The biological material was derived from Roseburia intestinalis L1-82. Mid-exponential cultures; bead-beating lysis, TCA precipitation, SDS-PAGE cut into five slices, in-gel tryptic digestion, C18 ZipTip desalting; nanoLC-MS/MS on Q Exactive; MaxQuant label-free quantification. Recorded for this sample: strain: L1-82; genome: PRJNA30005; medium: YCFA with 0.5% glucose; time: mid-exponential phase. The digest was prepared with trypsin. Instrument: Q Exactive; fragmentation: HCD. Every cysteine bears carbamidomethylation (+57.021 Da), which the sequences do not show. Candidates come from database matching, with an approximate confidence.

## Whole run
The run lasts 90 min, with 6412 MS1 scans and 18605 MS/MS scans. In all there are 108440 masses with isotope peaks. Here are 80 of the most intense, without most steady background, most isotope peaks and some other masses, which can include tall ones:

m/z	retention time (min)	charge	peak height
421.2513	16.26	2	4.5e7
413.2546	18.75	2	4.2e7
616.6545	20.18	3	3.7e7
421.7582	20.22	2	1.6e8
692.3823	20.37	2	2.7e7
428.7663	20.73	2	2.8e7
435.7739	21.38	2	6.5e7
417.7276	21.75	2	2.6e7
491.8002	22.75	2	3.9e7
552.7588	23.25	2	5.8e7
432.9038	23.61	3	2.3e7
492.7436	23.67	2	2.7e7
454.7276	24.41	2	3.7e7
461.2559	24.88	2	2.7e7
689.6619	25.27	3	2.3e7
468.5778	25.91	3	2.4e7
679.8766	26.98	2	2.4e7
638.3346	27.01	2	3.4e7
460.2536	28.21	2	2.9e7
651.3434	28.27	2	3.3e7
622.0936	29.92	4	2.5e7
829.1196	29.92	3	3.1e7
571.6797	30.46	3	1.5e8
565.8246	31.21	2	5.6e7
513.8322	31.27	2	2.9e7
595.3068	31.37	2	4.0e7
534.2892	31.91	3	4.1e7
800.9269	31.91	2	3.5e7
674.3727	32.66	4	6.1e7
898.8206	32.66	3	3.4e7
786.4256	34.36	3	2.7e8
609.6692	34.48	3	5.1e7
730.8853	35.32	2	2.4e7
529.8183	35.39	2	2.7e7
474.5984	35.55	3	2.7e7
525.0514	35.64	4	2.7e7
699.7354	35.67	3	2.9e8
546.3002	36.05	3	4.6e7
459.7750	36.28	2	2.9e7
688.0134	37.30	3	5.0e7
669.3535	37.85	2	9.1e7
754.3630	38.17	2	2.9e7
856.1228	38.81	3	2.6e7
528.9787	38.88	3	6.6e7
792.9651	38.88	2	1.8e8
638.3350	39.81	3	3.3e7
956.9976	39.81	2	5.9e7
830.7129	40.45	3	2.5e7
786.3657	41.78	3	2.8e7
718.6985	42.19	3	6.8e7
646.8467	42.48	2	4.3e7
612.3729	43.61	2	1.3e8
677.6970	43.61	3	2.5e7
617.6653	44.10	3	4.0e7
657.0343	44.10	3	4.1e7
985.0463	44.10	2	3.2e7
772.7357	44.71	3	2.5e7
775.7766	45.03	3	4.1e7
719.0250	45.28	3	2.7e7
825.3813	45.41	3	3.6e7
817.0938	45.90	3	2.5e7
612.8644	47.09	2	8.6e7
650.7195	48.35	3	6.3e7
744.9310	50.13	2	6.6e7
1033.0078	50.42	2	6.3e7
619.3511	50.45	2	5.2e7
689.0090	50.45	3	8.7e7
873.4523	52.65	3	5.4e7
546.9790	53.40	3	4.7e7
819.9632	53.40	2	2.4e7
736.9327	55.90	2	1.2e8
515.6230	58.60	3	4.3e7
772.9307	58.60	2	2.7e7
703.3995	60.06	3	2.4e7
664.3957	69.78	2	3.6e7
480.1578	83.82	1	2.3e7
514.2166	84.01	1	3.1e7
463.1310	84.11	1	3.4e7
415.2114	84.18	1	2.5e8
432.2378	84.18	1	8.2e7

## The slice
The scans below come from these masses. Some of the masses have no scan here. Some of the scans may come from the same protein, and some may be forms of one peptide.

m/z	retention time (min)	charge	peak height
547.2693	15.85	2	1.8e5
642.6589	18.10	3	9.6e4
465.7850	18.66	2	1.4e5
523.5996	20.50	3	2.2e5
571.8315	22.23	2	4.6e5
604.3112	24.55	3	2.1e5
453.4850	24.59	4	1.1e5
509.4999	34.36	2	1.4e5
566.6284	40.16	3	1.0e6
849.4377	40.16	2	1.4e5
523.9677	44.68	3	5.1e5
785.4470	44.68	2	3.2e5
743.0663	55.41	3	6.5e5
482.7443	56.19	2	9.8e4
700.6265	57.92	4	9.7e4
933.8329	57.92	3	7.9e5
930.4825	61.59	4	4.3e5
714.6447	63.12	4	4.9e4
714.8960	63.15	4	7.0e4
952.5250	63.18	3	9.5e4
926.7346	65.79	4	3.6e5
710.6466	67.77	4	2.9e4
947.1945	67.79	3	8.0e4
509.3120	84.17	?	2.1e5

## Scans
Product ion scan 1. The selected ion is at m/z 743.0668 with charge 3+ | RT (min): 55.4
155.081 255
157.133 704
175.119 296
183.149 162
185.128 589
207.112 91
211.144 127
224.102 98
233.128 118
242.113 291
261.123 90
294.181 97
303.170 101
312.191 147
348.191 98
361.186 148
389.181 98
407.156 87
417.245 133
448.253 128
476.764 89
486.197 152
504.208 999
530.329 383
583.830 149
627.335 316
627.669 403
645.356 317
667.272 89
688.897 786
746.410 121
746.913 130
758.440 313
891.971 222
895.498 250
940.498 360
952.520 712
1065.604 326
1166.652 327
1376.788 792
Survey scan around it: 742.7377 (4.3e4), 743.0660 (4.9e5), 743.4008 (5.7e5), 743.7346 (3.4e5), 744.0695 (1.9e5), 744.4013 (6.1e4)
Explained peaks:
175.119 y1
417.245 y3
530.329 y4
645.356 y5
758.440 y6
895.498 y7
448.253 y7^2
952.520 y8
476.764 y8^2
1065.604 y9
1166.652 y10
583.830 y10^2
1376.788 y12
688.897 y12^2
746.410 y13^2
891.971 y16^2
940.498 y17^2
627.335 y17^3
185.128 b2
348.191 b3
157.133 a2
155.081 int(PG)
183.149 int(PL-CO)
211.144 int(PL)
224.102 int(PGS-H2O)
233.128 int(YP-CO)
242.113 int(PGS)
261.123 int(YP)
294.181 int(PLT-H2O)
312.191 int(PLT)
389.181 int(PGSF)
407.156 int(GSFD)
504.208 int(PGSFD)
627.669 y17^3 13C
746.913 y13^2 13C
Proposed peptides:
  AIYPGSFDPLTLGHLDIIER	confident
Source protein: Phosphopantetheine adenylyltransferase (coaD, C7G7Q6)

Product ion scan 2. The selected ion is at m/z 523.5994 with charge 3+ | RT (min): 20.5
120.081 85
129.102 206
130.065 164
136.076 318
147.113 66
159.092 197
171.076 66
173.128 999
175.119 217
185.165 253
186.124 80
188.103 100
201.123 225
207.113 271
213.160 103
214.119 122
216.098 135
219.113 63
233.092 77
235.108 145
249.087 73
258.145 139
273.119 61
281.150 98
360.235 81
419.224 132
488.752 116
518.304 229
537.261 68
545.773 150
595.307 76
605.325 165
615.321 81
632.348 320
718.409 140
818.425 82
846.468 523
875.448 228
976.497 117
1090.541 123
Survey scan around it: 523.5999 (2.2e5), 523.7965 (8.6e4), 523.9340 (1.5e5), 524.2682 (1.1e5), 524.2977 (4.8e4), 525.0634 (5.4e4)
Explained peaks: no assignments
Proposed peptides: no peptide assigned

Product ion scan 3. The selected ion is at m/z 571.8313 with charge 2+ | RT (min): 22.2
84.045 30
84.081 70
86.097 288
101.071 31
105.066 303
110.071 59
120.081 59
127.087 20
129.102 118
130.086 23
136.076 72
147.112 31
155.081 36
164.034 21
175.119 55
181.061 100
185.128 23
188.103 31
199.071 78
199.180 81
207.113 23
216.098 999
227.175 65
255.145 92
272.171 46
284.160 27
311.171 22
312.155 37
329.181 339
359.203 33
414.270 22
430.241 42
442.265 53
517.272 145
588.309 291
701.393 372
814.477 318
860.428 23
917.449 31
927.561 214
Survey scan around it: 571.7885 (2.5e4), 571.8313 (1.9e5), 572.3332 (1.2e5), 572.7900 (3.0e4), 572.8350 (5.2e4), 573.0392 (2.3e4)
Explained peaks:
175.119 y1
272.171 y2
359.203 y3
430.241 y4
517.272 y5
588.309 y6
701.393 y7
814.477 y8
927.561 y9
216.098 b2
329.181 b3
442.265 b4
255.145 y2-NH3
199.071 b2-NH3
311.171 b3-H2O
312.155 b3-NH3
188.103 a2
414.270 a4
185.128 int(LA)
199.180 int(II-CO)
227.175 int(II)
84.045 Imm-Q-NH3
86.097 Imm-L/I
101.071 Imm-Q
Proposed peptides:
  SQIILASASPR	confident
Source protein: dTTP/UTP pyrophosphatase (maf, C7GAA4)

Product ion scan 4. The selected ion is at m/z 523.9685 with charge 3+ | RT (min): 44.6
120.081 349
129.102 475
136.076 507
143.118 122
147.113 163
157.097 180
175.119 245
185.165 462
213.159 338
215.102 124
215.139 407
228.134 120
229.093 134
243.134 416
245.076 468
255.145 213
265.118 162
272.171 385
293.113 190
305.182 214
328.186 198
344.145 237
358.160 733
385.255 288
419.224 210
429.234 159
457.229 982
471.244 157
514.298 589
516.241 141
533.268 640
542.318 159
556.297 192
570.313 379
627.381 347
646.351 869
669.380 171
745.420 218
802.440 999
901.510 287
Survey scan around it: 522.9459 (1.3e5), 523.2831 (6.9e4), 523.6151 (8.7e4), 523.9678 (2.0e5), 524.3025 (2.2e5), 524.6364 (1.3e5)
Explained peaks:
147.113 y1
305.182 y3
419.224 y4
533.268 y5
646.351 y6
745.420 y7
802.440 y8
901.510 y9
213.159 b2
328.186 b3
457.229 b4
570.313 b5
669.380 b6
129.102 y1-H2O
516.241 y5-NH3
185.165 a2
429.234 a4
542.318 a5
157.097 int(VG)
215.102 int(VD)
215.139 int(EL-CO)
228.134 int(LN)
229.093 int(NN)
243.134 int(EL)
245.076 int(DE)
344.145 int(VDE)
358.160 int(DEL)
Proposed peptides:
  IVDELVVGVLNNSAK	confident
Source protein: Phosphopantetheine adenylyltransferase (coaD, C7G7Q6)

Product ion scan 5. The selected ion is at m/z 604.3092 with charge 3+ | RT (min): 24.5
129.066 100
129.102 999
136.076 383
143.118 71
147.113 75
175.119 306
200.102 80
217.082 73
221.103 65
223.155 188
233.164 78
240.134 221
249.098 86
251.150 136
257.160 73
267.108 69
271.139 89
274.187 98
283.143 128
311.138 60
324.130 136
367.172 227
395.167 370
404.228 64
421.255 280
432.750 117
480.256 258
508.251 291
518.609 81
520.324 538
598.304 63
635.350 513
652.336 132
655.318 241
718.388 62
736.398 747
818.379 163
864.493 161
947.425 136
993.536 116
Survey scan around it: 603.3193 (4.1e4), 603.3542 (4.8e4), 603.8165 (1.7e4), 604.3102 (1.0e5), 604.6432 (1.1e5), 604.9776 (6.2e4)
Explained peaks:
175.119 y1
274.187 y2
421.255 y3
520.324 y4
635.350 y5
736.398 y6
864.493 y7
432.750 y7^2
993.536 y8
652.336 y10^2
518.609 y12^3
129.066 b2
395.167 b4
508.251 b5
655.318 b6
818.379 b7
947.425 b8
257.160 y2-NH3
404.228 y3-NH3
718.388 y6-H2O
367.172 a4
480.256 a5
598.304 p-H2O^3
217.082 int(TD)
223.155 int(HI-CO)
249.098 int(EH-H2O)
251.150 int(HI)
267.108 int(EH)
283.143 int(FY-CO)
311.138 int(FY)
324.130 int(GEH)
136.076 Imm-Y
Proposed peptides:
  AGEHIFYEKTDVFVR	confident
Source protein: dTTP/UTP pyrophosphatase (maf, C7GAA4)

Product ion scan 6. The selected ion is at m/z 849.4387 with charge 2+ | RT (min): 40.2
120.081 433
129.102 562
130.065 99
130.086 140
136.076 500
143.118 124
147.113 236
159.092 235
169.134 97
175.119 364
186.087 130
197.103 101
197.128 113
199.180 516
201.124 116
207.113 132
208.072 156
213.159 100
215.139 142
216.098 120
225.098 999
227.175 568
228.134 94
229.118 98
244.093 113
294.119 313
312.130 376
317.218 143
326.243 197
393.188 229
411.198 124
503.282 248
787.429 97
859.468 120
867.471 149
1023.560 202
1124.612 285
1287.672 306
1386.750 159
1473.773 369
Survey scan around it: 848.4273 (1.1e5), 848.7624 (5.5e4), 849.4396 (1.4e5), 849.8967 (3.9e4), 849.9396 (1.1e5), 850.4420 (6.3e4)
Explained peaks:
175.119 y1
867.471 y7
1023.560 y9
1124.612 y10
1287.672 y11
1386.750 y12
1473.773 y13
225.098 b2
312.130 b3
411.198 b4
503.282 y9-H2O^2
294.119 b3-H2O
393.188 b4-H2O
197.103 a2
201.124 int(ID-CO)
228.134 int(GVA)
229.118 int(ID)
120.081 Imm-F
136.076 Imm-Y
Proposed peptides:
  SHSVYTGVAFVFIDR	confident
Source protein: dTTP/UTP pyrophosphatase (maf, C7GAA4)

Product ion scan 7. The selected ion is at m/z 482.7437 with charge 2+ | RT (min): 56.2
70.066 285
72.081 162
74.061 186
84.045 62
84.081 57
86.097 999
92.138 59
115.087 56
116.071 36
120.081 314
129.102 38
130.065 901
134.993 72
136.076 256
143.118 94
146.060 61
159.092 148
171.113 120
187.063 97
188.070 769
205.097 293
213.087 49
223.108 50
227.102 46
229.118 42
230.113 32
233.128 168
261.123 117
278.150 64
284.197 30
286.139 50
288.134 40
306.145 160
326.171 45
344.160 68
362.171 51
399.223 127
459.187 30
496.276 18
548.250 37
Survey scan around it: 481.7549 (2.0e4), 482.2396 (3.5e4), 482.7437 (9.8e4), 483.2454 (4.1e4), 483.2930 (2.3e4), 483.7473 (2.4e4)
Explained peaks:
205.097 y1
306.145 y2
171.113 b2
284.197 b3
399.223 b4
496.276 b5
288.134 y2-H2O
548.250 y4-H2O
143.118 a2
213.087 int(DP)
229.118 int(ID)
233.128 int(PY-CO)
261.123 int(PY)
286.139 int(GID)
326.171 int(IDP)
344.160 int(PYT-H2O)
362.171 int(PYT)
70.066 Imm-P
74.061 Imm-T
86.097 Imm-L/I
136.076 Imm-Y
159.092 Imm-W
Proposed peptides:
  LGIDPYTW	confident
Source protein: dTTP/UTP pyrophosphatase (maf, C7GAA4)

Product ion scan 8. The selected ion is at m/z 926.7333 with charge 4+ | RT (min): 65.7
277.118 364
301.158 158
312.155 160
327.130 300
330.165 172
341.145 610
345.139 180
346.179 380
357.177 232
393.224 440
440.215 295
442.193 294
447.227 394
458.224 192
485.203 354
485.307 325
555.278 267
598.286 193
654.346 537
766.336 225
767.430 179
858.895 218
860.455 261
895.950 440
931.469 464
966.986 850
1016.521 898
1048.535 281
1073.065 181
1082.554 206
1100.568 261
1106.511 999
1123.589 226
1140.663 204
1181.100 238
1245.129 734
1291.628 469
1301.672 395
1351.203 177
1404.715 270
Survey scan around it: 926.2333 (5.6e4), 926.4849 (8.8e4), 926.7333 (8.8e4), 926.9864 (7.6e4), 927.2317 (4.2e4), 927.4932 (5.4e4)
Explained peaks:
393.224 y3
766.336 y6
1106.511 y9
1291.628 y11
1404.715 y12
895.950 y16^2
931.469 y17^2
966.986 y18^2
1016.521 y19^2
1073.065 y20^2
1123.589 y21^2
1181.100 y22^2
1245.129 y24^2
1301.672 y25^2
1351.203 y26^2
346.179 b3
447.227 b4
1100.568 b10
1082.554 b10-H2O
312.155 int(DTL-H2O)
327.130 int(QDT-H2O)
330.165 int(DTL)
341.145 int(PQD)
345.139 int(QDT)
357.177 int(IGAD)
442.193 int(TPQD)
458.224 int(QDTL)
555.278 int(PQDTL)
654.346 int(PQDTLV)
Proposed peptides:
  TLMTPQDTLVIGADTIVAAGSEILGKPKDEEDAFR picked at isotope +2	confident
Source protein: dTTP/UTP pyrophosphatase (maf, C7GAA4)

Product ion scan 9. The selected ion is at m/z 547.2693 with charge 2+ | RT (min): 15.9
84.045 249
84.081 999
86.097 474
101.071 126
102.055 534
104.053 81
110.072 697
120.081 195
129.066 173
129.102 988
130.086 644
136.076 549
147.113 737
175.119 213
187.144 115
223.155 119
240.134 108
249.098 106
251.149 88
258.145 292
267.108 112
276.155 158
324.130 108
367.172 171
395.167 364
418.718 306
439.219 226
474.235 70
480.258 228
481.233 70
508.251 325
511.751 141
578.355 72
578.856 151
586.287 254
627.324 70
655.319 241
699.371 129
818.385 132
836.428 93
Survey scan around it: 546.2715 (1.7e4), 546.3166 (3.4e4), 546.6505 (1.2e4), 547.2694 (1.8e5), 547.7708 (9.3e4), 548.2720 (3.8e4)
Relative to scan 5, this peptide measures about 717.38 Da lighter. The peaks in common include scan 5's b2, b4, b5, b6 and b7. Shifted by that mass: that scan's y7 to 147.113 (y1 here), y8 to 276.155 (y2 here).
Explained peaks:
147.113 y1
276.155 y2
439.219 y3
586.287 y4
699.371 y5
836.428 y6
418.718 y6^2
511.751 y8^2
129.066 b2
395.167 b4
508.251 b5
655.319 b6
818.385 b7
129.102 y1-H2O
130.086 y1-NH3
258.145 y2-H2O
474.235 y7-H2O^2
101.071 a2
367.172 a4
480.258 a5
627.324 a6
223.155 int(HI-CO)
249.098 int(EH-H2O)
251.149 int(HI)
267.108 int(EH)
324.130 int(GEH)
84.045 Imm-E-H2O
84.081 Imm-K-NH3
86.097 Imm-L/I
102.055 Imm-E
110.072 Imm-H
120.081 Imm-F
136.076 Imm-Y
Proposed peptides:
  AGEHIFYEK	confident
Source protein: dTTP/UTP pyrophosphatase (maf, C7GAA4)

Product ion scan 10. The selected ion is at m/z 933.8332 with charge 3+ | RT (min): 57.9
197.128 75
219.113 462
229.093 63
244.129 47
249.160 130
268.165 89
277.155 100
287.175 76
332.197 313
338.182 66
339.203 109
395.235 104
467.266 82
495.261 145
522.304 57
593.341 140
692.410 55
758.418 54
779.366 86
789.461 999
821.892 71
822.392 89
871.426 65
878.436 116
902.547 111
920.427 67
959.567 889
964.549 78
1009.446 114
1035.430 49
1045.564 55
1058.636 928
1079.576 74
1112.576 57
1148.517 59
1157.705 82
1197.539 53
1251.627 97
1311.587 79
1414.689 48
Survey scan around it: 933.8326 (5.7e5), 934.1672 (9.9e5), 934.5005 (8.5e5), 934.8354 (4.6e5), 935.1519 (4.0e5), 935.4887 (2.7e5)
Explained peaks:
338.182 y2
522.304 y4
593.341 y5
692.410 y6
789.461 y7
395.235 y7^2
902.547 y8
959.567 y9
1058.636 y10
1157.705 y11
219.113 b2
332.197 b3
495.261 b4
964.549 b8
1079.576 b9
1251.627 b11
1414.689 b12
821.892 b14^2
871.426 b15^2
467.266 a4
197.128 int(PV)
229.093 int(NN)
244.129 int(DK)
249.160 int(IY-CO)
268.165 int(GLP)
277.155 int(IY)
339.203 int(PVAA)
822.392 b14^2 13C
Proposed peptides:
  FAIYIDKIDGDYNNVVGLPVAAIYR	confident
Source protein: dTTP/UTP pyrophosphatase (maf, C7GAA4)

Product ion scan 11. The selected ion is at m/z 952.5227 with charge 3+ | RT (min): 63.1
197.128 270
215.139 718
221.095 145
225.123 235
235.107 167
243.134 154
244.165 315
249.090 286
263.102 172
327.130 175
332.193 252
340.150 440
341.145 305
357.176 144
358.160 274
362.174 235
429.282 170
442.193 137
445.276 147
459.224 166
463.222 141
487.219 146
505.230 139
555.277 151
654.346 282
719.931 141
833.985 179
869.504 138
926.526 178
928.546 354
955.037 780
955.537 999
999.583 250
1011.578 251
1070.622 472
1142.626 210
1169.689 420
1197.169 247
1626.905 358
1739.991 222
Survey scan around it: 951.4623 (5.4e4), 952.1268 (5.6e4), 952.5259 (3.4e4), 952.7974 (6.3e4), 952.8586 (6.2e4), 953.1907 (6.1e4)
Explained peaks:
244.165 y2
429.282 y4
928.546 y9
999.583 y10
1070.622 y11
1169.689 y12
1626.905 y17
1739.991 y18
1197.169 y24^2
215.139 b2
362.174 b3
463.222 b4
197.128 b2-H2O
341.145 int(PQD)
357.176 int(IGAD)
442.193 int(TPQD)
459.224 int(LM(+15.99)TP)
555.277 int(PQDTL)
654.346 int(PQDTLV)
Proposed peptides:
  TLM(+15.99)TPQDTLVIGADTIVAAGSEILGKPK	fairly confident
Source protein: dTTP/UTP pyrophosphatase (maf, C7GAA4)

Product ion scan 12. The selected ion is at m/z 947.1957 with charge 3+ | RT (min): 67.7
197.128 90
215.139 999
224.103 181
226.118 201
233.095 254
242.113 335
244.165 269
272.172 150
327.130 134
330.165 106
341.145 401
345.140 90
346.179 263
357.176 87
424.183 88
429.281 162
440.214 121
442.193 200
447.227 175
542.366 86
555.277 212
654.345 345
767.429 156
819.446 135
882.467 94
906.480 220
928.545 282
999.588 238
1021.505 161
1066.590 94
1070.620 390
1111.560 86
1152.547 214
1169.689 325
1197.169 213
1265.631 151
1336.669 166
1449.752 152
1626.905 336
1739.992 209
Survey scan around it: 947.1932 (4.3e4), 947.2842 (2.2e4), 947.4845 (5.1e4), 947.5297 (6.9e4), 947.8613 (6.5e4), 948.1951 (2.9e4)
Compared with scan 11, this peptide measures about 15.98 Da lighter. The peaks in common include scan 11's y4, y9, y10, y11, y12, y17, y18 and y24^2.
Explained peaks:
244.165 y2
429.281 y4
542.366 y5
928.545 y9
999.588 y10
1070.620 y11
1169.689 y12
1626.905 y17
1739.992 y18
1197.169 y24^2
215.139 b2
346.179 b3
447.227 b4
197.128 b2-H2O
226.118 int(PQ)
233.095 int(MT)
327.130 int(QDT-H2O)
330.165 int(DTL)
341.145 int(PQD)
345.140 int(QDT)
357.176 int(IGAD)
442.193 int(TPQD)
555.277 int(PQDTL)
654.345 int(PQDTLV)
Proposed peptides:
  TLMTPQDTLVIGADTIVAAGSEILGKPK	fairly confident
Source protein: dTTP/UTP pyrophosphatase (maf, C7GAA4)
Probable second peptide in the scan: GTTLGGDDGVAVAYILAIMDSPEIAHPR, 3+, precursor 947.15. Ions: y2 272.172, y7 819.446, y8 906.480, y9 1021.505, y10 1152.547, y11 1265.631, y12 1336.669, y13 1449.752

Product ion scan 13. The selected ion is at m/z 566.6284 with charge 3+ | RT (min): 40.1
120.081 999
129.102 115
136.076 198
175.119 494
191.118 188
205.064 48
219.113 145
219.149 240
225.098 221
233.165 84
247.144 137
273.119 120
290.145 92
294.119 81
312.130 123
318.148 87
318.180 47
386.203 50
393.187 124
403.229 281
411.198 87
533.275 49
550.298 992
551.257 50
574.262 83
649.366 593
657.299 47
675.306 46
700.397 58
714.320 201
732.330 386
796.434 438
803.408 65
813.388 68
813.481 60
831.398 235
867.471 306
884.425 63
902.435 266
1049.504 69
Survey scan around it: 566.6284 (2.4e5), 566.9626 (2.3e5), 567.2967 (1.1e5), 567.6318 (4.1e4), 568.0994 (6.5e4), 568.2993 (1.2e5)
Same neutral mass as scan 6, in a different charge state and at about the same time. The peaks in common include that scan's b2, b3, b4, y1 and y7.
Explained peaks:
175.119 y1
290.145 y2
403.229 y3
550.298 y4
649.366 y5
796.434 y6
867.471 y7
225.098 b2
312.130 b3
411.198 b4
574.262 b5
675.306 b6
732.330 b7
831.398 b8
902.435 b9
1049.504 b10
273.119 y2-NH3
386.203 y3-NH3
533.275 y4-NH3
294.119 b3-H2O
393.187 b4-H2O
657.299 b6-H2O
714.320 b7-H2O
813.388 b8-H2O
884.425 b9-H2O
803.408 a8
191.118 int(AF-CO)
219.113 int(AF)
219.149 int(FV-CO)
247.144 int(FV)
318.180 int(VAF)
120.081 Imm-F
136.076 Imm-Y
Proposed peptides:
  SHSVYTGVAFVFIDR	confident
Source protein: dTTP/UTP pyrophosphatase (maf, C7GAA4)

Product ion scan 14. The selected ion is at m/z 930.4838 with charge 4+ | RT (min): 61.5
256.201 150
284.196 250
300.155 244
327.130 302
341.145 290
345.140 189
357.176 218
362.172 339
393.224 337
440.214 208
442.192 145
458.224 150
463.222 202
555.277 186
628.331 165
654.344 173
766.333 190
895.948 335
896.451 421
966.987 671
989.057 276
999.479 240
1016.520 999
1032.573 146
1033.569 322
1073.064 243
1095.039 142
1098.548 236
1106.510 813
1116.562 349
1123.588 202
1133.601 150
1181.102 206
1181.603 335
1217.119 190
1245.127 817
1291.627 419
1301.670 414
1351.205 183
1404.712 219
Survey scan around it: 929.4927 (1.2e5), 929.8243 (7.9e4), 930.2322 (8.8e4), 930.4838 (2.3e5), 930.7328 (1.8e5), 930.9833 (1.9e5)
Explained peaks:
393.224 y3
766.333 y6
1106.510 y9
1291.627 y11
1404.712 y12
895.948 y16^2
966.987 y18^2
1016.520 y19^2
1073.064 y20^2
1123.588 y21^2
1181.102 y22^2
1245.127 y24^2
1301.670 y25^2
1351.205 y26^2
362.172 b3
463.222 b4
1116.562 b10
999.479 b9-H2O
1098.548 b10-H2O
284.196 int(IVA)
327.130 int(QDT-H2O)
341.145 int(PQD)
345.140 int(QDT)
357.176 int(IGAD)
442.192 int(TPQD)
458.224 int(QDTL)
555.277 int(PQDTL)
654.344 int(PQDTLV)
896.451 y16^2 13C
1181.603 y22^2 13C
Proposed peptides:
  TLM(+15.99)TPQDTLVIGADTIVAAGSEILGKPKDEEDAFR picked at isotope +1	fairly confident
Source protein: dTTP/UTP pyrophosphatase (maf, C7GAA4)

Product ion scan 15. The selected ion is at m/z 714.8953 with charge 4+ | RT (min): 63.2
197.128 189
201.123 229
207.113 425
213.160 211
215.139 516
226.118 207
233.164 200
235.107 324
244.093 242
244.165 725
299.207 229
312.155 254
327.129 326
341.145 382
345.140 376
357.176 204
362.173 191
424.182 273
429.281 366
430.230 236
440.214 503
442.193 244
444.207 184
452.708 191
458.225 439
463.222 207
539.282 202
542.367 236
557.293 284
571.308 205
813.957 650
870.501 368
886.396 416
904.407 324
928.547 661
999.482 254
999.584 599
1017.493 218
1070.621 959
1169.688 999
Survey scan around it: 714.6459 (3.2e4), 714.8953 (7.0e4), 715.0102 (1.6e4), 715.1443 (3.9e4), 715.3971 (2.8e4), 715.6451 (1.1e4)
Explained peaks:
244.165 y2
429.281 y4
542.367 y5
928.547 y9
999.584 y10
1070.621 y11
1169.688 y12
813.957 y17^2
870.501 y18^2
215.139 b2
362.173 b3
463.222 b4
904.407 b8
1017.493 b9
197.128 b2-H2O
886.396 b8-H2O
999.482 b9-H2O
213.160 int(LV)
226.118 int(PQ)
244.093 int(QD)
299.207 int(LGK)
327.129 int(QDT-H2O)
341.145 int(PQD)
345.140 int(QDT)
357.176 int(IGAD)
442.193 int(TPQD)
458.225 int(QDTL)
Proposed peptides:
  TLM(+15.99)TPQDTLVIGADTIVAAGSEILGKPK picked at isotope +1	confident
Source protein: dTTP/UTP pyrophosphatase (maf, C7GAA4)

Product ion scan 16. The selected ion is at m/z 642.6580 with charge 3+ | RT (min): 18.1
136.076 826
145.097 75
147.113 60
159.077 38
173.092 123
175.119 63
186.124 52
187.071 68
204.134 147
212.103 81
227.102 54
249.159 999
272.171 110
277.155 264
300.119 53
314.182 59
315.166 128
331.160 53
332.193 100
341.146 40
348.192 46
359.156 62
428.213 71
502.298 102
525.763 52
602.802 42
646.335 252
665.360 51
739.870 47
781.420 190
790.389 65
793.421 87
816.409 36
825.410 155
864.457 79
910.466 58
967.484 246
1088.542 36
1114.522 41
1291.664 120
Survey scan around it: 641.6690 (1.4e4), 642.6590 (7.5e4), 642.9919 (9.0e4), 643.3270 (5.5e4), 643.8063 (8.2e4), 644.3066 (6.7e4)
Explained peaks:
147.113 y1
204.134 y2
332.193 y3
502.298 y5
665.360 y6
793.421 y8
864.457 y9
1291.664 y13
646.335 y13^2
825.410 y17^2
277.155 b2
348.192 b3
186.124 y2-H2O
314.182 y3-H2O
315.166 y3-NH3
816.409 y17-H2O^2
249.159 a2
145.097 int(AT-CO)
159.077 int(TG)
173.092 int(AT)
187.071 int(GE)
227.102 int(EP)
300.119 int(PSD)
331.160 int(SDK)
359.156 int(ATGE)
428.213 int(PSDK)
136.076 Imm-Y
Proposed peptides:
  YIATGEPSDKAGAYGIQGK	confident
Source protein: dTTP/UTP pyrophosphatase (maf, C7GAA4)

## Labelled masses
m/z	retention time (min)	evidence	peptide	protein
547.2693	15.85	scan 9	AGEHIFYEK	maf
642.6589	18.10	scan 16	YIATGEPSDKAGAYGIQGK	maf
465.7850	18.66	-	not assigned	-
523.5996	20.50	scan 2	not assigned	-
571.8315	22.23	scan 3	SQIILASASPR	maf
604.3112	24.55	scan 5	AGEHIFYEKTDVFVR	maf
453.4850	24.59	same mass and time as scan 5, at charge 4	AGEHIFYEKTDVFVR	maf
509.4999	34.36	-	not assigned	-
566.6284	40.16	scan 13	SHSVYTGVAFVFIDR	maf
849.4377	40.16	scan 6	SHSVYTGVAFVFIDR	maf
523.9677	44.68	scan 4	IVDELVVGVLNNSAK	coaD
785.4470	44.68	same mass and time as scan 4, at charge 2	IVDELVVGVLNNSAK	coaD
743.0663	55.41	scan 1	AIYPGSFDPLTLGHLDIIER	coaD
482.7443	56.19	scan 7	LGIDPYTW	maf
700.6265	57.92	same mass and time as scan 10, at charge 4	FAIYIDKIDGDYNNVVGLPVAAIYR	maf
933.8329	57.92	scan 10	FAIYIDKIDGDYNNVVGLPVAAIYR	maf
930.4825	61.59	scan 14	TLM(+15.99)TPQDTLVIGADTIVAAGSEILGKPKDEEDAFR picked at isotope +1	maf
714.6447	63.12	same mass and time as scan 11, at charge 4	TLM(+15.99)TPQDTLVIGADTIVAAGSEILGKPK	maf
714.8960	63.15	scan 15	TLM(+15.99)TPQDTLVIGADTIVAAGSEILGKPK picked at isotope +1	maf
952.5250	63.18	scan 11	TLM(+15.99)TPQDTLVIGADTIVAAGSEILGKPK	maf
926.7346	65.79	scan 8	TLMTPQDTLVIGADTIVAAGSEILGKPKDEEDAFR picked at isotope +2	maf
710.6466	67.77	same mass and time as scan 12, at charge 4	TLMTPQDTLVIGADTIVAAGSEILGKPK	maf
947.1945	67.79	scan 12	TLMTPQDTLVIGADTIVAAGSEILGKPK	maf
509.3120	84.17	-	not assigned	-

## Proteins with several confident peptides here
- Scans 1 and 4: 2 peptides of Phosphopantetheine adenylyltransferase (coaD, C7G7Q6). These scans cover residues 4-23 and 27-41 of its 161 residues.
- Scans 3, 5, 6, 7, 8, 9, 10, 11, 12, 13, 14, 15 and 16: 9 peptides of dTTP/UTP pyrophosphatase (maf, C7GAA4). These scans cover residues 2-12, 68-102, 111-125, 129-143, 153-196 and 201-208 of its 208 residues.